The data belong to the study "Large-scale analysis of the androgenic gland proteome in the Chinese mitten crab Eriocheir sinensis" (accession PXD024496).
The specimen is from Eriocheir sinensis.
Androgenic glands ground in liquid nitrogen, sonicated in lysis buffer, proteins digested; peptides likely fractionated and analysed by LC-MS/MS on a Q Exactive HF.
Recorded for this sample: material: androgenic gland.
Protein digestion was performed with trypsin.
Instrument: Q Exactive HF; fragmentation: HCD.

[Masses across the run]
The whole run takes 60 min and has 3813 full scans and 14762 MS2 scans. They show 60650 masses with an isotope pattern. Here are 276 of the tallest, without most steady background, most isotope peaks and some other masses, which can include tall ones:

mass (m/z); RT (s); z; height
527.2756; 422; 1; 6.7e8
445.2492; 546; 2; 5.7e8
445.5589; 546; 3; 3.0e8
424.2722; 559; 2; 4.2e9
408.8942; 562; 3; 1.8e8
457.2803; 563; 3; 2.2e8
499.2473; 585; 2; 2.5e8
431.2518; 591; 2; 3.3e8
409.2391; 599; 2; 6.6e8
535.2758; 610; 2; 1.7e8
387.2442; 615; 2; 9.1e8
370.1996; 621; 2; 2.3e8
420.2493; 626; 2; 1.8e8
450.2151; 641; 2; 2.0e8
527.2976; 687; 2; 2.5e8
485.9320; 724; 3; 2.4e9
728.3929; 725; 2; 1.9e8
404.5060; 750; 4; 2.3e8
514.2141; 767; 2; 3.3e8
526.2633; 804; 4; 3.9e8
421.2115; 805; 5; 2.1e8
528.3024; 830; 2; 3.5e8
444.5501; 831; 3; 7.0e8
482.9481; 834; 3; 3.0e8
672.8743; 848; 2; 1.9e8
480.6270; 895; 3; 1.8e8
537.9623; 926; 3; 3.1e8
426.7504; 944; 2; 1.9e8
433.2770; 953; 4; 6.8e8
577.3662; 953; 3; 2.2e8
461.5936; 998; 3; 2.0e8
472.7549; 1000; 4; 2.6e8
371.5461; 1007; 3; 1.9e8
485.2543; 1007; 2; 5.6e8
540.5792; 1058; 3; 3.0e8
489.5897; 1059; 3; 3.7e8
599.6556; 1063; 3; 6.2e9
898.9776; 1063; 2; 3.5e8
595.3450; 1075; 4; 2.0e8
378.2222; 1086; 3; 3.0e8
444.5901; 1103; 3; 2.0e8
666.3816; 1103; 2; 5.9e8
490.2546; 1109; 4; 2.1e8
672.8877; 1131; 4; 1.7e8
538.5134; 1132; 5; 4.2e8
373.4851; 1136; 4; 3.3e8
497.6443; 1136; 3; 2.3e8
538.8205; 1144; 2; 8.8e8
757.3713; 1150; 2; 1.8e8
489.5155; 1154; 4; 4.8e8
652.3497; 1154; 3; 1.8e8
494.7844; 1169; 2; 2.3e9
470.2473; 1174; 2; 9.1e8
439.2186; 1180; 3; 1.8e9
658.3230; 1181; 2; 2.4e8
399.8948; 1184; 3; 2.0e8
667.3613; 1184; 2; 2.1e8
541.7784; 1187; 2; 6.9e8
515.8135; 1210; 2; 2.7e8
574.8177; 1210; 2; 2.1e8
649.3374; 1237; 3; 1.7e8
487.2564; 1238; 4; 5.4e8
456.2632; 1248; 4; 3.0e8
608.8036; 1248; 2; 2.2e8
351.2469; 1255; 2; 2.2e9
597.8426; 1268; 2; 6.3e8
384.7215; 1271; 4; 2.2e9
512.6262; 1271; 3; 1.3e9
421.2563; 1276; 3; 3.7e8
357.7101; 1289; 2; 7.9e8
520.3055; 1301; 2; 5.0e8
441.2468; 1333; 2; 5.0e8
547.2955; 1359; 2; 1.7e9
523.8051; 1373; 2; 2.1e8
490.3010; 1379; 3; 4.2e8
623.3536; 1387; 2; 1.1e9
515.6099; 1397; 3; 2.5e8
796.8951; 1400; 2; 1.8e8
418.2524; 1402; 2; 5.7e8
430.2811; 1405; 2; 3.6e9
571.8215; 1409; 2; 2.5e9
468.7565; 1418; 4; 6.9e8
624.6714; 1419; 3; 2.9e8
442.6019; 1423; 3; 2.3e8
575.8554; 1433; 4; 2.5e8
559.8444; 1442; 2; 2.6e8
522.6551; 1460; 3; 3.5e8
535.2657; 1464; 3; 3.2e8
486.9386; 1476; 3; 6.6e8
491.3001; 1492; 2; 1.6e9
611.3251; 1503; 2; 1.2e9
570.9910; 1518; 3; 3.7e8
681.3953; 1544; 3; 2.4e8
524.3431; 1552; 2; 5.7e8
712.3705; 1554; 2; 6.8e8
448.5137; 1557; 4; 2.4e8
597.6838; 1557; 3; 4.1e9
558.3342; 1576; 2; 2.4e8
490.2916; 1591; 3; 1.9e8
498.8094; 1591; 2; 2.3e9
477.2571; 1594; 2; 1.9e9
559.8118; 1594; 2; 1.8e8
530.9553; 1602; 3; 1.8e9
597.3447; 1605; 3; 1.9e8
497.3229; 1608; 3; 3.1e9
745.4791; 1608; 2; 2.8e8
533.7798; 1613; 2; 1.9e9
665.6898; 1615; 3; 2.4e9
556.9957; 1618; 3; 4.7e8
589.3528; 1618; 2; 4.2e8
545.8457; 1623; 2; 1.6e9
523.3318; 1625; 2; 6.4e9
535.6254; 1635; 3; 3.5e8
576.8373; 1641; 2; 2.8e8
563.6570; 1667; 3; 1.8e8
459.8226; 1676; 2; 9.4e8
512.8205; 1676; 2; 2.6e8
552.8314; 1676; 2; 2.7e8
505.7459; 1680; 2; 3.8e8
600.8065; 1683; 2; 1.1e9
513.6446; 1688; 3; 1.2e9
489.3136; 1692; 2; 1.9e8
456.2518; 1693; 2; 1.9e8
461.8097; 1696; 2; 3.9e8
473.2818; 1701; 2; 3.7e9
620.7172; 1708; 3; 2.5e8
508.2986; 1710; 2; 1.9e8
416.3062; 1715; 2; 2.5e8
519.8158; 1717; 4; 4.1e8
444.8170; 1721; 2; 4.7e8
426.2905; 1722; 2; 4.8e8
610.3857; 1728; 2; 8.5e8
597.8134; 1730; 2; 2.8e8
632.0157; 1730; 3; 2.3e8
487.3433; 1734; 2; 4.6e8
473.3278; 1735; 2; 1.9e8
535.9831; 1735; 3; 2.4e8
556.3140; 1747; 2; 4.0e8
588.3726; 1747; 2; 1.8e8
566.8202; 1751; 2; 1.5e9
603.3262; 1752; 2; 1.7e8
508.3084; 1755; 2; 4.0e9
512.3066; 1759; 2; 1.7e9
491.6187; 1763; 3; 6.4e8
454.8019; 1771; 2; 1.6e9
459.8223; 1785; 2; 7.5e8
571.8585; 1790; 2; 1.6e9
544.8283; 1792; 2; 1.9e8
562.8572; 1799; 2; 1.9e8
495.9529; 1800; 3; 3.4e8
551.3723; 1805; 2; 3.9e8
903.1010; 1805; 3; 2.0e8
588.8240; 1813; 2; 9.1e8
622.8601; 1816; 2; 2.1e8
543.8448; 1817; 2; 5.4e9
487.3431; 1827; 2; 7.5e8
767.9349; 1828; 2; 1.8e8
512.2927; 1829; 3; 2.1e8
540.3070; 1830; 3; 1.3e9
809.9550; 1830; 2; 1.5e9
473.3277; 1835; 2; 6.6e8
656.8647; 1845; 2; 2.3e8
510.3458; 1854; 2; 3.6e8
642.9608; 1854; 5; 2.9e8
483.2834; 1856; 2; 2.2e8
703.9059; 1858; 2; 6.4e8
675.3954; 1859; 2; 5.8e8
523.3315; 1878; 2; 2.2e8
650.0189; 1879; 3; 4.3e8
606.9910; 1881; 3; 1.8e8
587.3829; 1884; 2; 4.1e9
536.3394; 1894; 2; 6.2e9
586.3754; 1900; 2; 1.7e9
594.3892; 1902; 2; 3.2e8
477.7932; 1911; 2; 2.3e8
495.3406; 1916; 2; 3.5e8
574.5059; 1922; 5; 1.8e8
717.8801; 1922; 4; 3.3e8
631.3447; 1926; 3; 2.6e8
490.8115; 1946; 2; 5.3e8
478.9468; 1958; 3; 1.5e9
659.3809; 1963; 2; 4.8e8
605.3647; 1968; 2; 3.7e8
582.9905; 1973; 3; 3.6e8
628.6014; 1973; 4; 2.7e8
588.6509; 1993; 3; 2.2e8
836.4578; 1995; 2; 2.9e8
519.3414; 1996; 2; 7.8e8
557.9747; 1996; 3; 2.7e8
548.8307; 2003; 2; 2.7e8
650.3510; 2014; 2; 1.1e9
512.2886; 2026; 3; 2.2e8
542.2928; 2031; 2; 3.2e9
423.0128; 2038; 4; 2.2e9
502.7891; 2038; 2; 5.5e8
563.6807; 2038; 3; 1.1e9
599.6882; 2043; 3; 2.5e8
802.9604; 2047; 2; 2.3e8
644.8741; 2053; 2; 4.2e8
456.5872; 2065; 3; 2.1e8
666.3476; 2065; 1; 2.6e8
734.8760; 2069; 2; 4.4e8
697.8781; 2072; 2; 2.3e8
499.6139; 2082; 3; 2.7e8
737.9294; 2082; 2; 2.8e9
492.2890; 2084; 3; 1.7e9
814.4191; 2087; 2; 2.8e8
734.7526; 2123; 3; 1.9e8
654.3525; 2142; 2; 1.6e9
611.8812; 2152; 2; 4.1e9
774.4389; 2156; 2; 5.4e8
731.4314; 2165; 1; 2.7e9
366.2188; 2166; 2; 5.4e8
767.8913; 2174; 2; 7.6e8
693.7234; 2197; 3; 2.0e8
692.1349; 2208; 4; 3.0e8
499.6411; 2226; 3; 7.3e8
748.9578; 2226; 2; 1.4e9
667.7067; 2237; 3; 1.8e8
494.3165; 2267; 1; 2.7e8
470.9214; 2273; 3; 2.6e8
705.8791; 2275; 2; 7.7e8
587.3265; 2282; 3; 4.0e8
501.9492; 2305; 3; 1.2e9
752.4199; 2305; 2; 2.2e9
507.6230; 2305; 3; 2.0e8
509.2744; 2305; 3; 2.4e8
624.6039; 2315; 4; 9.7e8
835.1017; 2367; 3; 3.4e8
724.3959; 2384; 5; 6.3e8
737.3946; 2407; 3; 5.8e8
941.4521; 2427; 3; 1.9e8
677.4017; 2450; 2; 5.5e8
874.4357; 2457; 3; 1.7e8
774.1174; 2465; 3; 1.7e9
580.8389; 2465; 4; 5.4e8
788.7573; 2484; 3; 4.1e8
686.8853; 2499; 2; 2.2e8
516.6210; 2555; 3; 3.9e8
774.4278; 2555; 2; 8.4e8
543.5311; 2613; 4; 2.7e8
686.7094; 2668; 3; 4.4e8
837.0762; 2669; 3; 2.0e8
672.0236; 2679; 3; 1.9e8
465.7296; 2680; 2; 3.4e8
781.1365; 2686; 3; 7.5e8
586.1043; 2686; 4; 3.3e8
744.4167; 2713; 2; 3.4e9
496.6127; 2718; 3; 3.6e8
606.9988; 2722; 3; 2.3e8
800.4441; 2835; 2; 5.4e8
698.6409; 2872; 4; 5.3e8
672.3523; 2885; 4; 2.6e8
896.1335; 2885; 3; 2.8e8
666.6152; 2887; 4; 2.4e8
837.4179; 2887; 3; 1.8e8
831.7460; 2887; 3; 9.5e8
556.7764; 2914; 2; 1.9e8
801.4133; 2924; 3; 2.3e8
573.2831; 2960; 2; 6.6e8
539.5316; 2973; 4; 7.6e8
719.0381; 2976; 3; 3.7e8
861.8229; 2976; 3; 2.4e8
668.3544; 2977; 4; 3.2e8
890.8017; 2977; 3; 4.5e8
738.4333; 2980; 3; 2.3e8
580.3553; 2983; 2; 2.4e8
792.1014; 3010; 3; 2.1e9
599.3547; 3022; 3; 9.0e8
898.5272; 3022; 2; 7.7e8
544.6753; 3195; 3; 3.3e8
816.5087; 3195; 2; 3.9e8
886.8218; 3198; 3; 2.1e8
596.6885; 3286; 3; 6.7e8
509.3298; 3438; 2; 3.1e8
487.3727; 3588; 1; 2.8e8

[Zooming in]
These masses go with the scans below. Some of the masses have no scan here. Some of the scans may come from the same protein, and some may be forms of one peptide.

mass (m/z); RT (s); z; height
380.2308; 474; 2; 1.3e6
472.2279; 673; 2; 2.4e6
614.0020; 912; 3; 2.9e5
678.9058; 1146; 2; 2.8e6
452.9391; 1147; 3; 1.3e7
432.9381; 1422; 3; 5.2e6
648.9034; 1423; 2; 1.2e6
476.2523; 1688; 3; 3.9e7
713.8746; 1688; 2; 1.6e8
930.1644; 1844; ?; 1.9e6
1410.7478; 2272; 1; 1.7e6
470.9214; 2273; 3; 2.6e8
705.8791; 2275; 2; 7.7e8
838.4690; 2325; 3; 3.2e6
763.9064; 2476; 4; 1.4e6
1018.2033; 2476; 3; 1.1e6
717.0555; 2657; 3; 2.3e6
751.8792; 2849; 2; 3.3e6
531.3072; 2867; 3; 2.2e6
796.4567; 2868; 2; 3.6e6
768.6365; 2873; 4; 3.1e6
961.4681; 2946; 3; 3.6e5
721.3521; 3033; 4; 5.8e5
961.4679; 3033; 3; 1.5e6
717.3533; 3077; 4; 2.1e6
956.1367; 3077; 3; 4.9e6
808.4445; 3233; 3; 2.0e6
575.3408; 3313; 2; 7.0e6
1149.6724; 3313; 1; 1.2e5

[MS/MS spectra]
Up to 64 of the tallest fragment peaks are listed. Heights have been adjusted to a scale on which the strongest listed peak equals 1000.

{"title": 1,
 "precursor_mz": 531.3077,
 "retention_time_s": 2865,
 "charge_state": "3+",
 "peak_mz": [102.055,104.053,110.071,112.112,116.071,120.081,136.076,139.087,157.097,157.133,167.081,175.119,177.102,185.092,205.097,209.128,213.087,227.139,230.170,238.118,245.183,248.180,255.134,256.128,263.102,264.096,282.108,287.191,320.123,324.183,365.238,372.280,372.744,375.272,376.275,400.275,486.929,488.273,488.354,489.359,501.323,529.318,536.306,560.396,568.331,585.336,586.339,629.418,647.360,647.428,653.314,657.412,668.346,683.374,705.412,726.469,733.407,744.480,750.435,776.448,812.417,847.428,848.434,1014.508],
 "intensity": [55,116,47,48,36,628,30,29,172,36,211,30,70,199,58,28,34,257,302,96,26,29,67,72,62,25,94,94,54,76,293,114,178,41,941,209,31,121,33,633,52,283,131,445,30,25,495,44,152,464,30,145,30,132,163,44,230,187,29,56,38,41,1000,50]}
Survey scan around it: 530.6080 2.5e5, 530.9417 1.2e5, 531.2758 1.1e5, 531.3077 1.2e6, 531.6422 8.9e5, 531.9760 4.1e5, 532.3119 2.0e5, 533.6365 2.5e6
Plausible peptides: {"[TMT6plex]-GIEGFDPSALK[TMT6plex]": "near certain, 99%"}
Protein: Thymosin-repeated protein 1 (C3U0D6, Eriocheir sinensis)
Fragment ions:
102.055: imm(E)
120.081: imm(F)
157.097: int PS-CO
167.081: int PS-H2O
177.102: int GF-CO
185.092: int PS
205.097: int GF
213.087: int DP
230.170: intact tag
238.118: int PSA-H2O
245.183: y2^2+
256.128: int PSA
263.102: int FD
287.191: b1
320.123: int GFD
372.280: a2
372.744: y5^2+
376.275: y1
400.275: b2
489.359: y2
501.323: a3
529.318: b3
560.396: y3
568.331: b4-H2O
586.339: b4
629.418: y4-H2O
647.428: y4
705.412: a5
726.469: y5-H2O
733.407: b5
744.480: y5
848.434: b6
1014.508: b8-H2O

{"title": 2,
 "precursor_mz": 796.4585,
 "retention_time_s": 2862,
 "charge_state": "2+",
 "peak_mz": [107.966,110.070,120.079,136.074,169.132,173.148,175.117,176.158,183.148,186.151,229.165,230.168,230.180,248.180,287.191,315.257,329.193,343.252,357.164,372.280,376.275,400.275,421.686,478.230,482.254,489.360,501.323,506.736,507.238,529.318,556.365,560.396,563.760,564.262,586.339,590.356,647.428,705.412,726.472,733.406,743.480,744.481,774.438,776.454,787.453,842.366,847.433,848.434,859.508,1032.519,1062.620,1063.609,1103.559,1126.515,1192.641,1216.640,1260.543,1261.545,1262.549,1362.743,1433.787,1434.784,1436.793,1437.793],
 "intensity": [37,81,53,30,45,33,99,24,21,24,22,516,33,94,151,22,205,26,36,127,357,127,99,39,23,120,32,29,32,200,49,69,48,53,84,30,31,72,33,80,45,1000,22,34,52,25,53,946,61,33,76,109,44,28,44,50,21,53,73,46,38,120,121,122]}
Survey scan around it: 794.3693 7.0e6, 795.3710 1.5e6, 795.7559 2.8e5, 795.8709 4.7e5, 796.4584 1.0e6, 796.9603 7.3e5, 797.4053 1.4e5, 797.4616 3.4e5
Same neutral mass as scan 1, at another charge and at about the same time. Recurring here: that scan's b4, b5, b6, y1, y2, y3, y4 and y5.
Plausible peptides: {"[TMT6plex]-GIEGFDPSALK[TMT6plex]": "near certain, 99%"}
Protein: Thymosin-repeated protein 1 (C3U0D6, Eriocheir sinensis)
Fragment ions:
120.079: imm(F)
230.168: intact tag
287.191: b1
372.280: a2
376.275: y1
400.275: b2
489.360: y2
501.323: a3
529.318: b3
560.396: y3
586.339: b4
647.428: y4
705.412: a5
726.472: y5-H2O
733.406: b5
744.481: y5
787.453: prec-H2O^2+
848.434: b6
859.508: y6
1032.519: b8
1103.559: b9
1192.641: y9
1216.640: b10

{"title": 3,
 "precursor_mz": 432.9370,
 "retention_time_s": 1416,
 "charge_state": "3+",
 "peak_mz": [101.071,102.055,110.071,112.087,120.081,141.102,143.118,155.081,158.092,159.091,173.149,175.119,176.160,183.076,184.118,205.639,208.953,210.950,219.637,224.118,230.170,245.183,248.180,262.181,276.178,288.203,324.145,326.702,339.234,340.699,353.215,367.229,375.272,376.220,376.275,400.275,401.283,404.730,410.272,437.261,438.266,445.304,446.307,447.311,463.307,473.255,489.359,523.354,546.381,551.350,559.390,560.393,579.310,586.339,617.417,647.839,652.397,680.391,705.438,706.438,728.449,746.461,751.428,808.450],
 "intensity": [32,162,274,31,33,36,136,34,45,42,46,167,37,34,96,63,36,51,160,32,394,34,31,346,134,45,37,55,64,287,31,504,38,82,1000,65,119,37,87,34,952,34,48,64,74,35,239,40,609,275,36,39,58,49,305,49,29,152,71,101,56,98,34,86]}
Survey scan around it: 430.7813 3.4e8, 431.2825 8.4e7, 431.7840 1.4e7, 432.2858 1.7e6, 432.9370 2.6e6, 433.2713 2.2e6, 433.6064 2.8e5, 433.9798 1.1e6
Plausible peptides: {"[TMT6plex]-HALEAGLK[TMT6plex]": "near certain, 99%"}
Protein: Triosephosphate isomerase (E2IQA7, Eriocheir sinensis)
Fragment ions:
102.055: imm(E)
110.071: imm(H)
184.118: b1^2+
219.637: b2^2+
230.170: intact tag
245.183: y2^2+
276.178: b3^2+
339.234: a1
340.699: b4^2+
367.229: b1
376.220: b5^2+
376.275: y1
404.730: b6^2+
410.272: a2
438.266: b2
489.359: y2
523.354: a3
546.381: y3
551.350: b3
617.417: y4
652.397: a4
680.391: b4
728.449: y5-H2O
746.461: y5
751.428: b5
808.450: b6

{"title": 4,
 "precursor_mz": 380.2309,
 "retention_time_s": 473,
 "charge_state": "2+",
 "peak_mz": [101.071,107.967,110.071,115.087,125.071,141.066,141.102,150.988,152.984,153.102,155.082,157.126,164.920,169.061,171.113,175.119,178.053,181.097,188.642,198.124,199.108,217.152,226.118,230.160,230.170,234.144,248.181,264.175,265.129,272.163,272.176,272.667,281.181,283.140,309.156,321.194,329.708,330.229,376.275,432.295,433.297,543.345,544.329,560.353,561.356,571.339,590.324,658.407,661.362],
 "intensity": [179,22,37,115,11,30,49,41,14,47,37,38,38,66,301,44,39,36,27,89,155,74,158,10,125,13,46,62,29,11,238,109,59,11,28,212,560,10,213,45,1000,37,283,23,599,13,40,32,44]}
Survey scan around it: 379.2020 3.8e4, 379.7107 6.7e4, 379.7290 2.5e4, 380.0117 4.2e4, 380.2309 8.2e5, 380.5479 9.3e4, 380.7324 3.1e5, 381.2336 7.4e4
Plausible peptides: no reliable match

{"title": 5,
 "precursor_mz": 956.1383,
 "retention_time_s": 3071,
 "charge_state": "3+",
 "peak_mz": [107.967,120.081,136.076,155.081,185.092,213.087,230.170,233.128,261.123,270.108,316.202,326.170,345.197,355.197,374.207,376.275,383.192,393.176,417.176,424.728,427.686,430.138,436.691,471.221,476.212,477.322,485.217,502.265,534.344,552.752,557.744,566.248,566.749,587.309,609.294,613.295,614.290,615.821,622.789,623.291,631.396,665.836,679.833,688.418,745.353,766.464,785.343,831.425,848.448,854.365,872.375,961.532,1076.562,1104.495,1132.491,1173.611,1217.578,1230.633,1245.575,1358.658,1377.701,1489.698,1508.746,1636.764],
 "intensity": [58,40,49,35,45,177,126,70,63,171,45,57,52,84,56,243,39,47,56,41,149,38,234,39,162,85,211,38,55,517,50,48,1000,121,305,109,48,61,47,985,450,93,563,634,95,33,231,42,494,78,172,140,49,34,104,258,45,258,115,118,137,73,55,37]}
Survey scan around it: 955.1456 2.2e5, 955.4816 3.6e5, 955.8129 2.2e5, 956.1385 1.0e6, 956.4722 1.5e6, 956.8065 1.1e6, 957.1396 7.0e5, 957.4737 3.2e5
Plausible peptides: {"[TMT6plex]-DMHGDSPYLLMFGPDIC[Carbamidomethyl]GPGTK[TMT6plex]": "near certain, 99%"}
Protein: Calreticulin (A0A193DUV8, Eriocheir sinensis)
Fragment ions:
120.081: imm(F)
136.076: imm(Y)
155.081: int GP
185.092: int SP
213.087: int PD
230.170: intact tag
233.128: int PY-CO
261.123: int PY
270.108: int GPD
316.202: y4^2+
326.170: int PDI
345.197: b1
374.207: int PYL
376.275: y1
383.192: int GPDI
393.176: b5^2+
417.176: int FGPD
424.728: y6^2+
427.686: b6-H2O^2+
436.691: b6^2+
476.212: b7-H2O^2+
477.322: y2
485.217: b7^2+
534.344: y3
557.744: b8-H2O^2+
566.749: b8^2+
587.309: y9^2+
613.295: b3
614.290: b9-H2O^2+
615.821: y10^2+
623.291: b9^2+
631.396: y4
679.833: b10^2+
688.418: y5
745.353: b11^2+
785.343: b5
831.425: y6-NH3
848.448: y6
854.365: b6-H2O
872.375: b6
961.532: y7
1076.562: y8
1104.495: a8
1132.491: b8
1173.611: y9
1217.578: a9
1230.633: y10
1245.575: b9
1358.658: b10
1377.701: y11
1489.698: b11
1508.746: y12
1636.764: b12

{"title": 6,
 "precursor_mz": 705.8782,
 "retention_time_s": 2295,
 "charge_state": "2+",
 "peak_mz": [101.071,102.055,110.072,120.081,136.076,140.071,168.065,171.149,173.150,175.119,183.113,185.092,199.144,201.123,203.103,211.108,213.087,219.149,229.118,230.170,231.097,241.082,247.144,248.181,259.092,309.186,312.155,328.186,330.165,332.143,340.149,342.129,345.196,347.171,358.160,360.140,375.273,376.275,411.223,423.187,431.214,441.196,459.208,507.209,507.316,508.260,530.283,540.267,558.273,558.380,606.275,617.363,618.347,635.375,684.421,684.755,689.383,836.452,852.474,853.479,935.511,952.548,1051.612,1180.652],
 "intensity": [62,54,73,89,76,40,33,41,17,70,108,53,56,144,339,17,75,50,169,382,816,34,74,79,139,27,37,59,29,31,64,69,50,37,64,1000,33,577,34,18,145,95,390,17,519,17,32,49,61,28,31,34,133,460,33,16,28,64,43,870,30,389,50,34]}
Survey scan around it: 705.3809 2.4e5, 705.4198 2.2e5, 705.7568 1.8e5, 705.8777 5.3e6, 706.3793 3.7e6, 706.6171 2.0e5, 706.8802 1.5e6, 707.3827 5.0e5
Plausible peptides: {"TEEVVFAQMK[TMT6plex]": "near certain, 99%"}
Protein: Triosephosphate isomerase (E2IQA7, Eriocheir sinensis)
Fragment ions:
101.071: imm(Q)
102.055: imm(E)
120.081: imm(F)
171.149: int VV-CO
199.144: int VV
201.123: int EV-CO
203.103: a2
211.108: int EV-H2O
213.087: b2-H2O
219.149: int VF-CO
229.118: int EV
230.170: intact tag
231.097: b2
241.082: int EE-H2O
247.144: int VF
259.092: int EE
328.186: int EVV
332.143: a3
340.149: int EEV-H2O
342.129: b3-H2O
347.171: int FAQ
358.160: int EEV
360.140: b3
376.275: y1
431.214: a4
441.196: b4-H2O
459.208: b4
507.316: y2
530.283: a5
540.267: b5-H2O
558.273: b5
617.363: y3-H2O
618.347: y3-NH3
635.375: y3
689.383: y4-NH3
836.452: y5-NH3
853.479: y5
952.548: y6
1051.612: y7
1180.652: y8

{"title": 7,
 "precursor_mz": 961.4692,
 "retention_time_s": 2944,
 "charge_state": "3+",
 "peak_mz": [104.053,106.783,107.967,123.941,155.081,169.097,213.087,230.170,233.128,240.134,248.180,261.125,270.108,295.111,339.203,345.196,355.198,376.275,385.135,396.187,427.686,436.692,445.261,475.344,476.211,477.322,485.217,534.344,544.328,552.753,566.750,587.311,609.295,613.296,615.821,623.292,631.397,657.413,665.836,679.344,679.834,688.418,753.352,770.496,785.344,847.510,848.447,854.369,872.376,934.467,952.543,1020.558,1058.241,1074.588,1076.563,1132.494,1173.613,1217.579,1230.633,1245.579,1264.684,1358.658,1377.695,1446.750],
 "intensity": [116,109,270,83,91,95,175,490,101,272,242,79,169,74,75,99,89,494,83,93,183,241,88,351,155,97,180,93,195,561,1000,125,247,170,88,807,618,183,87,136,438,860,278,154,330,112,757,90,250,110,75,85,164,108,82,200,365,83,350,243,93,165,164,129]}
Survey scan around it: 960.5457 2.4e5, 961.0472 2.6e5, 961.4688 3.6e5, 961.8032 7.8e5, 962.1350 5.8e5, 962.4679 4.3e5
Against scan 5, the neutral mass is about 15.99 Da heavier. Shared peaks include that scan's y5, y6, y8, y9, y9^2+, y10, y10^2+ and y11. Moved by the same mass, divided by the ion's charge: that scan's b11^2+ to 753.352.
Plausible peptides: {"[TMT6plex]-DMHGDSPYLLM[Oxidation]FGPDIC[Carbamidomethyl]GPGTK[TMT6plex]": "near certain, 99%"}
Protein: Calreticulin (A0A193DUV8, Eriocheir sinensis)
Fragment ions:
104.053: imm(M)
155.081: int GP
213.087: int PD
230.170: intact tag
233.128: int PY-CO
261.125: int PY
270.108: int GPD
295.111: int M[Oxidation]F
345.196: b1
376.275: y1
427.686: b6-H2O^2+
436.692: b6^2+
476.211: b7-H2O^2+
477.322: y2
485.217: b7^2+
534.344: y3
566.750: b8^2+
587.311: y9^2+
613.296: b3
615.821: y10^2+
623.292: b9^2+
631.397: y4
679.834: b10^2+
688.418: y5
753.352: b11^2+
785.344: b5
848.447: y6
854.369: b6-H2O
872.376: b6
1076.563: y8
1132.494: b8
1173.613: y9
1217.579: a9
1230.633: y10
1245.579: b9
1358.658: b10
1377.695: y11

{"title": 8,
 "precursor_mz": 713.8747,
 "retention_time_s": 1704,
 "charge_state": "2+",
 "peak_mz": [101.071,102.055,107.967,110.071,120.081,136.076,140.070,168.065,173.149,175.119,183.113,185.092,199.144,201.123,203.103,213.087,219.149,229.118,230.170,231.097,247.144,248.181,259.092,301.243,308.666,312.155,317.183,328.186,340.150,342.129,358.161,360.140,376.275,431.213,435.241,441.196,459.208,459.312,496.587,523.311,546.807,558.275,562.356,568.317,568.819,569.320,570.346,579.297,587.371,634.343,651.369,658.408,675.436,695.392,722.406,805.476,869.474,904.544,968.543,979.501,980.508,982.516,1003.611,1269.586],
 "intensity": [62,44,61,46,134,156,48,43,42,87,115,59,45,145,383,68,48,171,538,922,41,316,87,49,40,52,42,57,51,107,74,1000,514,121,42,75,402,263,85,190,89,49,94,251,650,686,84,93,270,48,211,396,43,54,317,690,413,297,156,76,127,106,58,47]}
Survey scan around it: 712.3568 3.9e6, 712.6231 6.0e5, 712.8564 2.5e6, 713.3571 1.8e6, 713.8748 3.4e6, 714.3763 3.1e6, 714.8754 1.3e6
Relative to scan 6, the neutral mass is about 15.99 Da heavier. Recurring here: that scan's b2, b3, b4, b5 and y1. Shifted by that mass: that scan's y2 to 523.311, y3 to 651.369, y5 to 869.474, y6 to 968.543.
Plausible peptides: {"TEEVVFAQM[Oxidation]K[TMT6plex]": "near certain, 99%"}
Protein: Triosephosphate isomerase (E2IQA7, Eriocheir sinensis)
Fragment ions:
101.071: imm(Q)
102.055: imm(E)
120.081: imm(F)
199.144: int VV
201.123: int EV-CO
203.103: a2
213.087: b2-H2O
219.149: int VF-CO
229.118: int EV
230.170: intact tag
231.097: b2
247.144: int VF
259.092: int EE
328.186: int EVV
340.150: int EEV-H2O
342.129: b3-H2O
358.161: int EEV
360.140: b3
376.275: y1
431.213: a4
435.241: y5^2+
441.196: b4-H2O
459.208: b4
459.312: y2-CH4SO
523.311: y2
558.275: b5
587.371: y3-CH4SO
634.343: y3-NH3
651.369: y3
658.408: y4-CH4SO
722.406: y4
805.476: y5-CH4SO
869.474: y5
904.544: y6-CH4SO
968.543: y6
1003.611: y7-CH4SO

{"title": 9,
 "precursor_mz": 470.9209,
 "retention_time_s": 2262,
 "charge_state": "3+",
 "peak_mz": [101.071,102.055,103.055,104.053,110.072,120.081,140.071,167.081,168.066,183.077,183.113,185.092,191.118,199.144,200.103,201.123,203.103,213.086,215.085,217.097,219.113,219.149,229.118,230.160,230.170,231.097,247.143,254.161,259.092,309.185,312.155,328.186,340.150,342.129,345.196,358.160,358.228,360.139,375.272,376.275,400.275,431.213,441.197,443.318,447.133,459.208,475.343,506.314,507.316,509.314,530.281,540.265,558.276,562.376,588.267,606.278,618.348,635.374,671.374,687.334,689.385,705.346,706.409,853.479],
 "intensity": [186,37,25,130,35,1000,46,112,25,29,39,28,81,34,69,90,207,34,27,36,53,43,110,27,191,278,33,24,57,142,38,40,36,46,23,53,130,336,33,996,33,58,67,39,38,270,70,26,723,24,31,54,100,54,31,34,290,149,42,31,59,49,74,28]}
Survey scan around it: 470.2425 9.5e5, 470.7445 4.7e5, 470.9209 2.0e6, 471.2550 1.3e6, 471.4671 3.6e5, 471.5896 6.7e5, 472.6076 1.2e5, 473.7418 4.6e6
The same neutral mass as scan 6, at another charge. Shared peaks include scan 6's b2, b3, b4, b5, y1, y2, y3 and y5.
Plausible peptides: {"TEEVVFAQMK[TMT6plex]": "near certain, 99%"}
Protein: Triosephosphate isomerase (E2IQA7, Eriocheir sinensis)
Fragment ions:
101.071: imm(Q)
102.055: imm(E)
104.053: imm(M)
120.081: imm(F)
191.118: int FA-CO
199.144: int VV
200.103: int AQ
201.123: int EV-CO
203.103: a2
213.086: b2-H2O
219.113: int FA
219.149: int VF-CO
229.118: int EV
230.170: intact tag
231.097: b2
247.143: int VF
254.161: y2^2+
259.092: int EE
328.186: int EVV
340.150: int EEV-H2O
342.129: b3-H2O
345.196: y4-NH3^2+
358.160: int EEV
360.139: b3
376.275: y1
431.213: a4
441.197: b4-H2O
459.208: b4
507.316: y2
530.281: a5
540.265: b5-H2O
558.276: b5
618.348: y3-NH3
635.374: y3
687.334: b6-H2O
689.385: y4-NH3
705.346: b6
706.409: y4
853.479: y5

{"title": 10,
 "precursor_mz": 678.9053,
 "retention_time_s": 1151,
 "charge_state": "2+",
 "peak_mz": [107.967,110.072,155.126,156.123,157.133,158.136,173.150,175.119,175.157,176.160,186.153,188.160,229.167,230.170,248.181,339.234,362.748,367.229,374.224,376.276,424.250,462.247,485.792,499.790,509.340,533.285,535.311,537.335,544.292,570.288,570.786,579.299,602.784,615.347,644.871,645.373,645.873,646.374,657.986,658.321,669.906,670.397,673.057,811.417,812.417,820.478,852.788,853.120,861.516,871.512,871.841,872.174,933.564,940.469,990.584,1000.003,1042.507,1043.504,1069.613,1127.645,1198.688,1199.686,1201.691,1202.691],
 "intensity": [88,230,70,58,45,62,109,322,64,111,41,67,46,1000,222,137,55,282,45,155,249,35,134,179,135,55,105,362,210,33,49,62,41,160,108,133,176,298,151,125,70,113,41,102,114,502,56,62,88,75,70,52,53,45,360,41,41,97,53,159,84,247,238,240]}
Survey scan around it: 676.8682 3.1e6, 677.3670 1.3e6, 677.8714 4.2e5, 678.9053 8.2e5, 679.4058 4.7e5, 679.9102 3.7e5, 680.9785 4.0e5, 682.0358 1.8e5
Plausible peptides: {"[TMT6plex]-HGLPLGGHAIR": "near certain, 99%"}
Protein: Cathepsin B (A0A0N6XEL0, Eriocheir sinensis)
Fragment ions:
110.072: imm(H)
175.119: y1
230.170: intact tag
339.234: a1
367.229: b1
424.250: b2
462.247: int PLGGH
499.790: b8^2+
509.340: a3
533.285: int PLGGHA
535.311: b9^2+
537.335: b3
669.906: prec-H2O^2+
670.397: prec-NH3^2+
820.478: y8
861.516: b7
933.564: y9
990.584: y10
1069.613: b9

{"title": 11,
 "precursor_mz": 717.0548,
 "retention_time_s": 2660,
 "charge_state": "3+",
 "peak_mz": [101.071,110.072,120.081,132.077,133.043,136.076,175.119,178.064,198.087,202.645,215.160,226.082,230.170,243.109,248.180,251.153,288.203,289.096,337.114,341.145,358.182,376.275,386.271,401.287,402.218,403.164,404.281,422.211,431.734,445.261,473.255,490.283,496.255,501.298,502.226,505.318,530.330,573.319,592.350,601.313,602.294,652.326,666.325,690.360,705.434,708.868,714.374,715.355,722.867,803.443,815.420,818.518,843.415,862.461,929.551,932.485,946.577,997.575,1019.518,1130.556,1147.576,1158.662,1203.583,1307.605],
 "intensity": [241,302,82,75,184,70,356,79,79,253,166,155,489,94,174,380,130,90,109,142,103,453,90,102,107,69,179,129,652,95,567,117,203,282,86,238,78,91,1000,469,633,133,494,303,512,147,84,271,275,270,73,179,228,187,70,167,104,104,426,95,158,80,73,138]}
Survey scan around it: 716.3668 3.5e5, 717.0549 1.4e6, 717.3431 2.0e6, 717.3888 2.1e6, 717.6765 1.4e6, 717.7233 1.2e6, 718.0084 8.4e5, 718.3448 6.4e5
Plausible peptides: {"[TMT6plex]-RN[Deamidated]VFDEPDQLISEK[TMT6plex]": "near certain, 99%"}
Protein: Triosephosphate isomerase (E2IQA7, Eriocheir sinensis)
Fragment ions:
101.071: imm(Q)
120.081: imm(F)
230.170: intact tag
251.153: b2^2+
341.145: int PDQ
376.275: y1
386.271: b1
431.734: b5^2+
496.255: b6^2+
501.298: b2
505.318: y2
592.350: y3
602.294: b8^2+
666.325: b9^2+
705.434: y4
722.867: b10^2+
818.518: y5
862.461: b5
929.551: y6-NH3
946.577: y6
1158.662: y8
1203.583: b8

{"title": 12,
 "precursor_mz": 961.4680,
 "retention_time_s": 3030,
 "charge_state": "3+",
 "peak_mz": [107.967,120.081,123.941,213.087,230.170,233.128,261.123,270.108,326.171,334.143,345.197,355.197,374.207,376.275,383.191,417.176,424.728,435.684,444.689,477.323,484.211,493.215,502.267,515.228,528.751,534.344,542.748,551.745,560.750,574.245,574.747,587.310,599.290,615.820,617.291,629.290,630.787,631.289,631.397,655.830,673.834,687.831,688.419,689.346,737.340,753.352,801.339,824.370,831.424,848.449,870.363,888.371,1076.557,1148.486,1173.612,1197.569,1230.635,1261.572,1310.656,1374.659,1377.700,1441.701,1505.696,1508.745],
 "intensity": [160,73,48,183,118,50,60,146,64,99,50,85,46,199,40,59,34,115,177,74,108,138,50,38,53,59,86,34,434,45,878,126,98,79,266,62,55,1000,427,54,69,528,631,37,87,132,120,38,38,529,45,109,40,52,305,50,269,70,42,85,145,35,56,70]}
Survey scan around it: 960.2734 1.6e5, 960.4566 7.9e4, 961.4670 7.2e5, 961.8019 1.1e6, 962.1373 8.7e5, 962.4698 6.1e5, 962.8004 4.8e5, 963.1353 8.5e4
Same precursor as scan 7. A modification may sit on another residue here, which would move the fragments between the two sites. The peaks in common include scan 7's y5, y6, y8, y9, y9^2+, y10, y10^2+ and y11.
Plausible peptides: {"[TMT6plex]-DM[Oxidation]HGDSPYLLMFGPDIC[Carbamidomethyl]GPGTK[TMT6plex]": "very likely, 95%"}
Protein: Calreticulin (A0A193DUV8, Eriocheir sinensis)
Fragment ions:
120.081: imm(F)
213.087: int PD
230.170: intact tag
233.128: int PY-CO
261.123: int PY
270.108: int GPD
326.171: int PDI
345.197: b1
374.207: int PYL
376.275: y1
383.191: int GPDI
417.176: int FGPD
424.728: y6^2+
435.684: b6-H2O^2+
444.689: b6^2+
477.323: y2
484.211: b7-H2O^2+
493.215: b7^2+
534.344: y3
574.747: b8^2+
587.310: y9^2+
615.820: y10^2+
629.290: b3
631.289: b9^2+
631.397: y4
687.831: b10^2+
688.419: y5
737.340: b5-CH4SO
753.352: b11^2+
801.339: b5
824.370: b6-CH4SO
831.424: y6-NH3
848.449: y6
870.363: b6-H2O
888.371: b6
1076.557: y8
1148.486: b8
1173.612: y9
1197.569: b9-CH4SO
1230.635: y10
1261.572: b9
1310.656: b10-CH4SO
1374.659: b10
1377.700: y11
1441.701: prec^2+
1505.696: b11
1508.745: y12

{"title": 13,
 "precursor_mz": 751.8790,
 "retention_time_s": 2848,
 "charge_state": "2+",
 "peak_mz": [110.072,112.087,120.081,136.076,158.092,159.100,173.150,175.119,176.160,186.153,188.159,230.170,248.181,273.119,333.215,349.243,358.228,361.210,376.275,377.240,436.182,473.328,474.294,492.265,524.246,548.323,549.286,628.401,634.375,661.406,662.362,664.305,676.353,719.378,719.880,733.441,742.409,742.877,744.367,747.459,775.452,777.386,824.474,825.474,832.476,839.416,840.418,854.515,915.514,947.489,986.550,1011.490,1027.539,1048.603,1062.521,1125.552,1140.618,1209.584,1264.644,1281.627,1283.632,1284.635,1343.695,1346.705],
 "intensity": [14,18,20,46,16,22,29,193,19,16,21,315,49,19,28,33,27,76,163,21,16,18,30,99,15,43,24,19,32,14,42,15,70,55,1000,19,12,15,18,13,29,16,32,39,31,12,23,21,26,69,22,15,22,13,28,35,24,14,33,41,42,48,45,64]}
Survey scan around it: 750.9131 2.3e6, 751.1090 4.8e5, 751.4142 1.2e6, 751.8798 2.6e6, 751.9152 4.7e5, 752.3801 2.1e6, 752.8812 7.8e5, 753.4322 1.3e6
Plausible peptides: {"[TMT6plex]-FDGILGM[Oxidation]AYDR": "near certain, 99%"}
Protein: Cathepsin D (catD, A0A2S1TY87, Eriocheir sinensis)
Fragment ions:
112.087: imm(R-NH3)
120.081: imm(F)
136.076: imm(Y)
158.092: y1-NH3
175.119: y1
230.170: intact tag
273.119: y2-NH3
349.243: a1
377.240: b1
436.182: y3-NH3
492.265: b2
524.246: y4
549.286: b3
664.305: y6-CH4SO
719.880: prec-CH4SO^2+
742.877: prec-H2O^2+
747.459: a5
775.452: b5
777.386: y7-CH4SO
832.476: b6
915.514: b7-CH4SO
947.489: y9-CH4SO
986.550: b8-CH4SO
1011.490: y9
1062.521: y10-CH4SO
1264.644: b10-CH4SO

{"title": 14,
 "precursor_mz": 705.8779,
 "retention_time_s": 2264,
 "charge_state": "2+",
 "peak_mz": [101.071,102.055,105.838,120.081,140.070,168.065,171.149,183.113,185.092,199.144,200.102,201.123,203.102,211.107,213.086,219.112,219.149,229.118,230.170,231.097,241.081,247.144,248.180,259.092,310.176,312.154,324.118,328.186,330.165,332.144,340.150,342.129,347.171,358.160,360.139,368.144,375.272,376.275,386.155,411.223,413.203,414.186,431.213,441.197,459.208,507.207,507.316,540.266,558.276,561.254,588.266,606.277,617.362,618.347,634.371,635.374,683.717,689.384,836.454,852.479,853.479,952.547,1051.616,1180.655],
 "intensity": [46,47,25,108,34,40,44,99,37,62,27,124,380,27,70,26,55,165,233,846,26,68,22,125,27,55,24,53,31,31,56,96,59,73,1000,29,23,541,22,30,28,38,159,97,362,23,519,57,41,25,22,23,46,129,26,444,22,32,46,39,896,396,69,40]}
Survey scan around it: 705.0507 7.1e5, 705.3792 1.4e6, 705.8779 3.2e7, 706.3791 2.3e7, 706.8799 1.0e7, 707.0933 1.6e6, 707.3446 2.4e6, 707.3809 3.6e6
The same neutral mass as scan 9, at another charge and at about the same time. The peaks in common include scan 9's b2, b3, b4, b5, y1, y2, y3 and y5.
Plausible peptides: {"TEEVVFAQMK[TMT6plex]": "near certain, 99%"}
Protein: Triosephosphate isomerase (E2IQA7, Eriocheir sinensis)
Fragment ions:
101.071: imm(Q)
102.055: imm(E)
120.081: imm(F)
171.149: int VV-CO
199.144: int VV
200.102: int AQ
201.123: int EV-CO
203.102: a2
211.107: int EV-H2O
213.086: b2-H2O
219.112: int FA
219.149: int VF-CO
229.118: int EV
230.170: intact tag
231.097: b2
241.081: int EE-H2O
247.144: int VF
259.092: int EE
310.176: int EVV-H2O
328.186: int EVV
332.144: a3
340.150: int EEV-H2O
342.129: b3-H2O
347.171: int FAQ
358.160: int EEV
360.139: b3
376.275: y1
431.213: a4
441.197: b4-H2O
459.208: b4
507.316: y2
540.266: b5-H2O
558.276: b5
617.362: y3-H2O
618.347: y3-NH3
635.374: y3
689.384: y4-NH3
836.454: y5-NH3
853.479: y5
952.547: y6
1051.616: y7
1180.655: y8

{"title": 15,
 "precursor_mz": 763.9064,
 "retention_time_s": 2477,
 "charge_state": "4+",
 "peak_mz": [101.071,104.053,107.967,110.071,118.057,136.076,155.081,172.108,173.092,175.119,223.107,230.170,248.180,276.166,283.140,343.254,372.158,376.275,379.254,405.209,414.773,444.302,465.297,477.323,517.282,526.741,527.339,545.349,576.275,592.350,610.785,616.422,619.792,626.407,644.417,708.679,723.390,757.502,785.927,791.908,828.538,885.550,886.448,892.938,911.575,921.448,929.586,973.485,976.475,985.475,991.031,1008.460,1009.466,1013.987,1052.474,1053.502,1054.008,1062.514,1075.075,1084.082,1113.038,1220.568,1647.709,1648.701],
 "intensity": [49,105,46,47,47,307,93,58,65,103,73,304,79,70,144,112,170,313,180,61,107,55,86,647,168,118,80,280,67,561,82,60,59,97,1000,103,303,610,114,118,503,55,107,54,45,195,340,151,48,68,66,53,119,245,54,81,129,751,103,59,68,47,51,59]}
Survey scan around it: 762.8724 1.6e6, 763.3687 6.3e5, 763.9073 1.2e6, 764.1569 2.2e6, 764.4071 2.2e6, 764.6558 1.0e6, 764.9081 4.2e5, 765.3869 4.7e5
Plausible peptides: {"[TMT6plex]-ITTVIATPGQGSDRPQEVSYMDTK[TMT6plex]": "near certain, 99%"}
Protein: Glycogen synthase kinase 3 beta (GSK3beta, A0A1I9P1M5, Eriocheir sinensis)
Fragment ions:
101.071: imm(Q)
104.053: imm(M)
136.076: imm(Y)
155.081: int PG
173.092: int AT
230.170: intact tag
283.140: int PGQ
343.254: b1
376.275: y1
444.302: b2
477.323: y2
527.339: b3-H2O
545.349: b3
592.350: y3
616.422: a4
626.407: b4-H2O
644.417: b4
708.679: y17^3+
723.390: y4
757.502: b5
791.908: y11^2+
828.538: b6
886.448: y5
892.938: y13^2+
911.575: b7-H2O
921.448: y14^2+
929.586: b7
973.485: y6
976.475: y15-H2O^2+
985.475: y15^2+
991.031: b17^2+
1013.987: y16^2+
1053.502: y17-H2O^2+
1054.008: y17-NH3^2+
1062.514: y17^2+
1075.075: b19-H2O^2+
1084.082: b19^2+
1113.038: y18^2+

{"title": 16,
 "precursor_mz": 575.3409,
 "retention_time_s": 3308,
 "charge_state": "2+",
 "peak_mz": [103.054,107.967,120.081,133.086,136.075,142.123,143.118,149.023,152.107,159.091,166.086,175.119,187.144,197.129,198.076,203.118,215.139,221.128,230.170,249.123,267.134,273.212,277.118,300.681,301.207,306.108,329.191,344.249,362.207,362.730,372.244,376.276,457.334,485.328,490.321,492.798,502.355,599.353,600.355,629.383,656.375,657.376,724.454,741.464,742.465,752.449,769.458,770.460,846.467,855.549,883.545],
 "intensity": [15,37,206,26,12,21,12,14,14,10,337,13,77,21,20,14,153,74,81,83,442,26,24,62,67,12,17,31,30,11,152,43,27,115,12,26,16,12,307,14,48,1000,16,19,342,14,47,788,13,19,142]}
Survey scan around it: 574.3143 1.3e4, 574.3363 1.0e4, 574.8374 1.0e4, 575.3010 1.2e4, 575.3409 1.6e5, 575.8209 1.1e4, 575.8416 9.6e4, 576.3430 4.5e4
Plausible peptides: {"[TMT6plex]-AAIDGIITF": "near certain, 99%"}
Protein: Triosephosphate isomerase (E2IQA7, Eriocheir sinensis)
Fragment ions:
120.081: imm(F)
166.086: y1
187.144: int IT-CO
197.129: int IT-H2O
215.139: int IT
230.170: intact tag
249.123: y2-H2O
267.134: y2
273.212: a1
301.207: b1
344.249: a2
362.207: y3-H2O
372.244: b2
457.334: a3
485.328: b3
600.355: b4
629.383: a5
657.376: b5
742.465: a6
752.449: b6-H2O
770.460: b6
855.549: a7
883.545: b7

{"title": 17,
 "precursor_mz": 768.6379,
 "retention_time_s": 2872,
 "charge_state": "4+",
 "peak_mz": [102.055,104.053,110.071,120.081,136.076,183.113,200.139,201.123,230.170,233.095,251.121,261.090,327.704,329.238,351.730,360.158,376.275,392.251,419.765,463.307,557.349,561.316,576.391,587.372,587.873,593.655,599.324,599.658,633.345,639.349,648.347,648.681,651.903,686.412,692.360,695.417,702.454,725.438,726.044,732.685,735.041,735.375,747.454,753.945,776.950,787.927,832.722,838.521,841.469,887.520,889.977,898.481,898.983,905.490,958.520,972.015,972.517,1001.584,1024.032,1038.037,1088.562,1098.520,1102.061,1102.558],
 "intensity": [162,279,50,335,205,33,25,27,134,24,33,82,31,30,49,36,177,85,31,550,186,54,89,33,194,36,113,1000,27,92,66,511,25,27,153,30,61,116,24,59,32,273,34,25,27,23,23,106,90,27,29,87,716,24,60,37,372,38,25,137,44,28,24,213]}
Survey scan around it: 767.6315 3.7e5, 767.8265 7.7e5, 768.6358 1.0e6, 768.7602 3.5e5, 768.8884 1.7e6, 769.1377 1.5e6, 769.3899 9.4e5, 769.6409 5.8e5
Plausible peptides: {"[TMT6plex]-VIDPALYVAEHHFEDDDEGNISK[TMT6plex]": "near certain, 99%"}
Protein: RNA helicase (A0A0D3L497, Eriocheir sinensis)
Fragment ions:
102.055: imm(E)
110.071: imm(H)
120.081: imm(F)
136.076: imm(Y)
230.170: intact tag
329.238: b1
376.275: y1
463.307: y2
557.349: b3
576.391: y3
725.438: b5
732.685: b17^3+
747.454: y5
787.927: b12^2+
832.722: b20^3+
838.521: b6
1001.584: b7
1098.520: b17^2+

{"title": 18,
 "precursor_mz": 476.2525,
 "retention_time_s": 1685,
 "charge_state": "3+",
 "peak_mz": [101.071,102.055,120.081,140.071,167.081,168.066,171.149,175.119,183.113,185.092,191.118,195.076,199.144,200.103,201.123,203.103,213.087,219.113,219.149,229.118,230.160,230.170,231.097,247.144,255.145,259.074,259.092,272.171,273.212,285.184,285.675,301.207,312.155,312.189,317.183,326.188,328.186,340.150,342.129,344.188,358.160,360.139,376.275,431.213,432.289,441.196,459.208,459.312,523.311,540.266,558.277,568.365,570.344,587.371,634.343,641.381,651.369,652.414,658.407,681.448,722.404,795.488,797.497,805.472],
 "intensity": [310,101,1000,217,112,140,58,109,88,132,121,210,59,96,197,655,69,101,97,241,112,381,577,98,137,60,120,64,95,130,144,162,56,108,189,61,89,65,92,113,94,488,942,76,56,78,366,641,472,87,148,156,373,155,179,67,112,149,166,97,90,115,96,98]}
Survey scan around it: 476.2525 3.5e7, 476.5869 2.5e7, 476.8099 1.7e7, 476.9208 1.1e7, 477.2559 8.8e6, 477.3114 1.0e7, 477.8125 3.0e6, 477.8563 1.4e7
Same neutral mass as scan 8, at another charge and at about the same time. The peaks in common include scan 8's b2, b3, b4, b5, y1, y2, y3 and y4.
Plausible peptides: {"TEEVVFAQM[Oxidation]K[TMT6plex]": "near certain, 99%"}
Protein: Triosephosphate isomerase (E2IQA7, Eriocheir sinensis)
Fragment ions:
101.071: imm(Q)
102.055: imm(E)
120.081: imm(F)
171.149: int VV-CO
191.118: int FA-CO
199.144: int VV
200.103: int AQ
201.123: int EV-CO
203.103: a2
213.087: b2-H2O
219.113: int FA
219.149: int VF-CO
229.118: int EV
230.170: intact tag
231.097: b2
247.144: int VF
259.092: int EE
326.188: y3^2+
328.186: int EVV
340.150: int EEV-H2O
342.129: b3-H2O
358.160: int EEV
360.139: b3
376.275: y1
431.213: a4
441.196: b4-H2O
459.208: b4
459.312: y2-CH4SO
523.311: y2
540.266: b5-H2O
558.277: b5
587.371: y3-CH4SO
634.343: y3-NH3
651.369: y3
658.407: y4-CH4SO
722.404: y4
805.472: y5-CH4SO

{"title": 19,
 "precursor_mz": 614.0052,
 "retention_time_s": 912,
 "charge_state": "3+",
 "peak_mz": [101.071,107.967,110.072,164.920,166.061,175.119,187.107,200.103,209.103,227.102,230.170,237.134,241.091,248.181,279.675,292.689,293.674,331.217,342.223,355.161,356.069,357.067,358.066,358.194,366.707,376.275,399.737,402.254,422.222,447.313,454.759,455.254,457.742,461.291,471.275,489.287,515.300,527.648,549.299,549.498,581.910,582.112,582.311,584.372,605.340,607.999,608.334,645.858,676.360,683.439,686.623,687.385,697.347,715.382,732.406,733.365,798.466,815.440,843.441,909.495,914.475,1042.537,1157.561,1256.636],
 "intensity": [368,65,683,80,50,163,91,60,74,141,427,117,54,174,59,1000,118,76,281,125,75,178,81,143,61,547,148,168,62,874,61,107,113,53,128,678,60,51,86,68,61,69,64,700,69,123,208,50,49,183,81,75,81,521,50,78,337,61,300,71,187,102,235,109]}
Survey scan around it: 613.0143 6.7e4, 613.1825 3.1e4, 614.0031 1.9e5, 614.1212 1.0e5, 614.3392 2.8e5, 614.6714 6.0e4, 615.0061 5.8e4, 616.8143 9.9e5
Plausible peptides: {"[TMT6plex]-TASPEQAQDVHAK[TMT6plex]": "near certain, 99%"}
Protein: Triosephosphate isomerase (E2IQA7, Eriocheir sinensis)
Fragment ions:
101.071: imm(Q)
110.072: imm(H)
200.103: int QA
209.103: int HA
227.102: int PE
230.170: intact tag
237.134: int VH
292.689: y3^2+
331.217: b1
342.223: y4^2+
355.161: int PEQ
376.275: y1
399.737: y5^2+
402.254: b2
447.313: y2
454.759: y6-H2O^2+
455.254: y6-NH3^2+
461.291: a3
471.275: b3-H2O
489.287: b3
584.372: y3
607.999: prec-H2O^3+
608.334: prec-NH3^3+
676.360: y10^2+
683.439: y4
687.385: a5
697.347: b11^2+
715.382: b5
798.466: y5
815.440: a6
843.441: b6
909.495: y6-NH3
914.475: b7
1042.537: b8
1157.561: b9
1256.636: b10

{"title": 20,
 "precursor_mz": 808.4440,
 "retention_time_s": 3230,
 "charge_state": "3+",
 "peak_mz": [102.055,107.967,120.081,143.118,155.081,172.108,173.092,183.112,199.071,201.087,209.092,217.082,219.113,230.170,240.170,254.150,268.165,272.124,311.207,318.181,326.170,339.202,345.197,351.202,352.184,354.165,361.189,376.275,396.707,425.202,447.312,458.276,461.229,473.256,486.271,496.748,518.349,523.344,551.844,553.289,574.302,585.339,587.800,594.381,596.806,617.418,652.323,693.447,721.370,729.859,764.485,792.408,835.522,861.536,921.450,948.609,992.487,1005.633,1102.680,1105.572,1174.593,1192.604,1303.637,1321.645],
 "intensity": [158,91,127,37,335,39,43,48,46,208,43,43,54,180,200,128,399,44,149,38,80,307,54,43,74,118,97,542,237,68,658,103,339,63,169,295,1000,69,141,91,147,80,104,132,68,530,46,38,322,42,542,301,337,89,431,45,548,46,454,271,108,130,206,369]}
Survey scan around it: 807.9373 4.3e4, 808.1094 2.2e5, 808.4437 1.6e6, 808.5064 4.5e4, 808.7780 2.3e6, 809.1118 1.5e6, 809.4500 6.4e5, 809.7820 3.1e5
Plausible peptides: {"[TMT6plex]-DQTFAEALSEPGLAFVAAK[TMT6plex]": "near certain, 99%"}
Protein: Cathepsin D (catD, A0A2S1TY87, Eriocheir sinensis)
Fragment ions:
102.055: imm(E)
120.081: imm(F)
155.081: int PG
173.092: int AE-CO
199.071: int SE-H2O
201.087: int AE
217.082: int SE
219.113: int FA
230.170: intact tag
268.165: int PGL
272.124: int AEA
318.181: int AFV
339.202: int PGLA
345.197: b1
376.275: y1
447.312: y2
473.256: b2
486.271: int PGLAF
518.349: y3
551.844: y9^2+
574.302: b3
585.339: int PGLAFV
617.418: y4
721.370: b4
764.485: y5
792.408: b5
835.522: y6
921.450: b6
948.609: y7
992.487: b7
1005.633: y8
1102.680: y9
1105.572: b8
1174.593: b9-H2O
1192.604: b9
1303.637: b10-H2O
1321.645: b10

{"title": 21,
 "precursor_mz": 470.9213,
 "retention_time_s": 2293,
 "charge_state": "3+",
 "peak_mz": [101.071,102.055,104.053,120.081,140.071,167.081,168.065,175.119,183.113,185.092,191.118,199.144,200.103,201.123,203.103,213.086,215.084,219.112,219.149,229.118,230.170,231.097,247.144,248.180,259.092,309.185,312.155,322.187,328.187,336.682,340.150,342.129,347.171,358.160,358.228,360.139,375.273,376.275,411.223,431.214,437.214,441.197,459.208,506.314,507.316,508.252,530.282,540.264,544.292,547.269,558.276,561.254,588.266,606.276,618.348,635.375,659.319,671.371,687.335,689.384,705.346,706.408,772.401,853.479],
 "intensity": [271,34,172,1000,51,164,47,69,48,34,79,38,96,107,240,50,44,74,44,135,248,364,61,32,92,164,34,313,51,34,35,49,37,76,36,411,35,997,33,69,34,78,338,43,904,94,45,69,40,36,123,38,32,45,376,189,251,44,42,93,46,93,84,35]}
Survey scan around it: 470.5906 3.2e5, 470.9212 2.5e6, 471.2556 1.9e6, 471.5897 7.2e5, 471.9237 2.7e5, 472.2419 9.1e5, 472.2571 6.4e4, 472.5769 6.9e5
The same neutral mass as scan 6, in a different charge state and at about the same time. Shared peaks include scan 6's b2, b3, b4, b5, y1, y2, y3 and y5.
Plausible peptides: {"TEEVVFAQMK[TMT6plex]": "near certain, 99%"}
Protein: Triosephosphate isomerase (E2IQA7, Eriocheir sinensis)
Fragment ions:
101.071: imm(Q)
102.055: imm(E)
104.053: imm(M)
120.081: imm(F)
191.118: int FA-CO
199.144: int VV
200.103: int AQ
201.123: int EV-CO
203.103: a2
213.086: b2-H2O
219.112: int FA
219.149: int VF-CO
229.118: int EV
230.170: intact tag
231.097: b2
247.144: int VF
259.092: int EE
328.187: int EVV
340.150: int EEV-H2O
342.129: b3-H2O
347.171: int FAQ
358.160: int EEV
360.139: b3
376.275: y1
431.214: a4
441.197: b4-H2O
459.208: b4
507.316: y2
530.282: a5
540.264: b5-H2O
558.276: b5
618.348: y3-NH3
635.375: y3
687.335: b6-H2O
689.384: y4-NH3
705.346: b6
706.408: y4
853.479: y5

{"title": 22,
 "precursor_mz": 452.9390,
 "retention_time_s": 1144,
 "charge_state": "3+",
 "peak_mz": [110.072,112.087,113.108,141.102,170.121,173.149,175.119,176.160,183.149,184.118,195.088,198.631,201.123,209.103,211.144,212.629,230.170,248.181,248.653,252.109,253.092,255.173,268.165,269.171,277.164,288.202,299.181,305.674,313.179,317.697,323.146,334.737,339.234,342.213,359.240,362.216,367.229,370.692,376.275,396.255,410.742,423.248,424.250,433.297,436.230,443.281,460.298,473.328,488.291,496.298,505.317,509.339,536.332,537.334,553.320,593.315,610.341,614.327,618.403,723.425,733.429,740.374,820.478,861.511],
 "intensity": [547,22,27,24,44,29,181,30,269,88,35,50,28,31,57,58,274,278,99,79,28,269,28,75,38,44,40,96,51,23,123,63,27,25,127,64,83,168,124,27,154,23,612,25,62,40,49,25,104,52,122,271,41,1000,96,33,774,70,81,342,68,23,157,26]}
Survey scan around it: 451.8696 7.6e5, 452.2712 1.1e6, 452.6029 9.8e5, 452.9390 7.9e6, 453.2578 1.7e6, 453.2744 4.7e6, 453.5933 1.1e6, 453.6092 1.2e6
The same neutral mass as scan 10, at another charge and at about the same time. Recurring here: that scan's b1, b2, b3, b7, y1 and y8.
Plausible peptides: {"[TMT6plex]-HGLPLGGHAIR": "near certain, 99%"}
Protein: Cathepsin B (A0A0N6XEL0, Eriocheir sinensis)
Fragment ions:
110.072: imm(H)
112.087: imm(R-NH3)
175.119: y1
183.149: int LP-CO
184.118: b1^2+
195.088: int GH
209.103: int HA
211.144: int LP
212.629: b2^2+
230.170: intact tag
248.653: y4^2+
252.109: int GGH
268.165: int GLP
269.171: b3^2+
277.164: y5^2+
288.202: y2
305.674: y6^2+
317.697: b4^2+
323.146: int GGHA
339.234: a1
342.213: y3-NH3
359.240: y3
362.216: y7^2+
367.229: b1
396.255: a2
410.742: y8^2+
424.250: b2
496.298: y4
509.339: a3
537.334: b3
553.320: y5
593.315: y6-NH3
610.341: y6
723.425: y7
820.478: y8
861.511: b7

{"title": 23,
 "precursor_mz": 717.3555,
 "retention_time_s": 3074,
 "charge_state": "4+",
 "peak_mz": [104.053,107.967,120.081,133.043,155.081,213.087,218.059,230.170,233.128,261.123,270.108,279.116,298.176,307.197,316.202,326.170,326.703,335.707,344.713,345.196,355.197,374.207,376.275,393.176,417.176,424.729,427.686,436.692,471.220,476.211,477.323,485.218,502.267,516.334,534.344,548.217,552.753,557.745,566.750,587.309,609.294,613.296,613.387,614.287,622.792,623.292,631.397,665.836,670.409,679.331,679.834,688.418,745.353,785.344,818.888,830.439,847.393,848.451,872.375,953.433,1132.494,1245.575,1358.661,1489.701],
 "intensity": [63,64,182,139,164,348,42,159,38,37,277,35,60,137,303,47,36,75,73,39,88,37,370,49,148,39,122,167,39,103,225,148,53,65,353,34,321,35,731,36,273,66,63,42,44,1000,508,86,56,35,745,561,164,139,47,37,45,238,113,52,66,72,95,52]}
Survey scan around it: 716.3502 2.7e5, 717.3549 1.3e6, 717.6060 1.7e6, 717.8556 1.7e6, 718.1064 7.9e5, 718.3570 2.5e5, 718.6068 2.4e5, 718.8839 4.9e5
Same neutral mass as scan 5, at another charge and at about the same time. Recurring here: scan 5's y2, y3, y4, y4^2+, y5, y6, y6^2+ and y9^2+.
Plausible peptides: {"[TMT6plex]-DMHGDSPYLLMFGPDIC[Carbamidomethyl]GPGTK[TMT6plex]": "near certain, 99%"}
Protein: Calreticulin (A0A193DUV8, Eriocheir sinensis)
Fragment ions:
104.053: imm(M)
120.081: imm(F)
133.043: imm(C(cam))
155.081: int GP
213.087: int PD
218.059: int C[Carbamidomethyl]G
230.170: intact tag
233.128: int PY-CO
261.123: int PY
270.108: int GPD
279.116: int MF
307.197: y4-H2O^2+
316.202: y4^2+
326.170: int PDI
335.707: y5-H2O^2+
344.713: y5^2+
345.196: b1
374.207: int PYL
376.275: y1
393.176: b5^2+
417.176: int FGPD
424.729: y6^2+
427.686: b6-H2O^2+
436.692: b6^2+
476.211: b7-H2O^2+
477.323: y2
485.218: b7^2+
516.334: y3-H2O
534.344: y3
557.745: b8-H2O^2+
566.750: b8^2+
587.309: y9^2+
613.296: b3
613.387: y4-H2O
614.287: b9-H2O^2+
623.292: b9^2+
631.397: y4
670.409: y5-H2O
679.834: b10^2+
688.418: y5
745.353: b11^2+
785.344: b5
818.888: b12^2+
830.439: y6-H2O
847.393: b13^2+
848.451: y6
872.375: b6
953.433: b15^2+
1132.494: b8
1245.575: b9
1358.661: b10
1489.701: b11

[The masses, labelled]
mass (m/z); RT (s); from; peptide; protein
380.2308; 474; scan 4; unknown; -
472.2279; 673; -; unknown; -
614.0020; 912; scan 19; [TMT6plex]-TASPEQAQDVHAK[TMT6plex]; Triosephosphate isomerase (E2IQA7)
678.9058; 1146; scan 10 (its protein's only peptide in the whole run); [TMT6plex]-HGLPLGGHAIR; Cathepsin B (A0A0N6XEL0) (rests on one peptide)
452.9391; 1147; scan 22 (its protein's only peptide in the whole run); [TMT6plex]-HGLPLGGHAIR; Cathepsin B (A0A0N6XEL0) (rests on one peptide)
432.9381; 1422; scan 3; [TMT6plex]-HALEAGLK[TMT6plex]; Triosephosphate isomerase (E2IQA7)
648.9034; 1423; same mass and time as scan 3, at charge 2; [TMT6plex]-HALEAGLK[TMT6plex]; Triosephosphate isomerase (E2IQA7)
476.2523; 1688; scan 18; TEEVVFAQM[Oxidation]K[TMT6plex]; Triosephosphate isomerase (E2IQA7)
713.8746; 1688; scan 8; TEEVVFAQM[Oxidation]K[TMT6plex]; Triosephosphate isomerase (E2IQA7)
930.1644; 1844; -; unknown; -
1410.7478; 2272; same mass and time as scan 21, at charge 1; TEEVVFAQMK[TMT6plex]; Triosephosphate isomerase (E2IQA7)
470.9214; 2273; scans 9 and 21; TEEVVFAQMK[TMT6plex]; Triosephosphate isomerase (E2IQA7)
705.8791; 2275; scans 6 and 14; TEEVVFAQMK[TMT6plex]; Triosephosphate isomerase (E2IQA7)
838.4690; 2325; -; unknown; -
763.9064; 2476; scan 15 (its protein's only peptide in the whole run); [TMT6plex]-ITTVIATPGQGSDRPQEVSYMDTK[TMT6plex]; GSK3beta (rests on one peptide)
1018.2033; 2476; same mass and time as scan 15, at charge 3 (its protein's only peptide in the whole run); [TMT6plex]-ITTVIATPGQGSDRPQEVSYMDTK[TMT6plex]; GSK3beta (rests on one peptide)
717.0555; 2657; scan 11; [TMT6plex]-RN[Deamidated]VFDEPDQLISEK[TMT6plex]; Triosephosphate isomerase (E2IQA7)
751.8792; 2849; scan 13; [TMT6plex]-FDGILGM[Oxidation]AYDR; catD
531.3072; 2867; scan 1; [TMT6plex]-GIEGFDPSALK[TMT6plex]; Thymosin-repeated protein 1 (C3U0D6)
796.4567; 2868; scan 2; [TMT6plex]-GIEGFDPSALK[TMT6plex]; Thymosin-repeated protein 1 (C3U0D6)
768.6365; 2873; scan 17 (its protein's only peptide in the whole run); [TMT6plex]-VIDPALYVAEHHFEDDDEGNISK[TMT6plex]; RNA helicase (A0A0D3L497) (rests on one peptide)
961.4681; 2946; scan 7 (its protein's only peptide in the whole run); [TMT6plex]-DMHGDSPYLLM[Oxidation]FGPDIC[Carbamidomethyl]GPGTK[TMT6plex]; Calreticulin (A0A193DUV8) (rests on one peptide)
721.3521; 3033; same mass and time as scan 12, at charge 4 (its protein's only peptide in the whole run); [TMT6plex]-DM[Oxidation]HGDSPYLLMFGPDIC[Carbamidomethyl]GPGTK[TMT6plex]; Calreticulin (A0A193DUV8) (rests on one peptide)
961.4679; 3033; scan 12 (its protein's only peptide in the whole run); [TMT6plex]-DM[Oxidation]HGDSPYLLMFGPDIC[Carbamidomethyl]GPGTK[TMT6plex]; Calreticulin (A0A193DUV8) (rests on one peptide)
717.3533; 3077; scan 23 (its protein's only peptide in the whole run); [TMT6plex]-DMHGDSPYLLMFGPDIC[Carbamidomethyl]GPGTK[TMT6plex]; Calreticulin (A0A193DUV8) (rests on one peptide)
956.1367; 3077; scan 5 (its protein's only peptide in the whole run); [TMT6plex]-DMHGDSPYLLMFGPDIC[Carbamidomethyl]GPGTK[TMT6plex]; Calreticulin (A0A193DUV8) (rests on one peptide)
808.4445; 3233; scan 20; [TMT6plex]-DQTFAEALSEPGLAFVAAK[TMT6plex]; catD
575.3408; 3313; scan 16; [TMT6plex]-AAIDGIITF; Triosephosphate isomerase (E2IQA7)
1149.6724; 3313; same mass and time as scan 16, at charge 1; [TMT6plex]-AAIDGIITF; Triosephosphate isomerase (E2IQA7)

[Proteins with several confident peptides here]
- Scans 3, 6, 8, 9, 11, 14, 16, 18, 19 and 21: 5 peptides of Triosephosphate isomerase (E2IQA7, Eriocheir sinensis). These scans cover residues 20-28, 99-112, 115-122, 139-148 and 175-187 of its 248 residues.
- Scans 13 and 20: 2 peptides of Cathepsin D (catD, A0A2S1TY87, Eriocheir sinensis). These scans cover residues 150-179 of its 385 residues.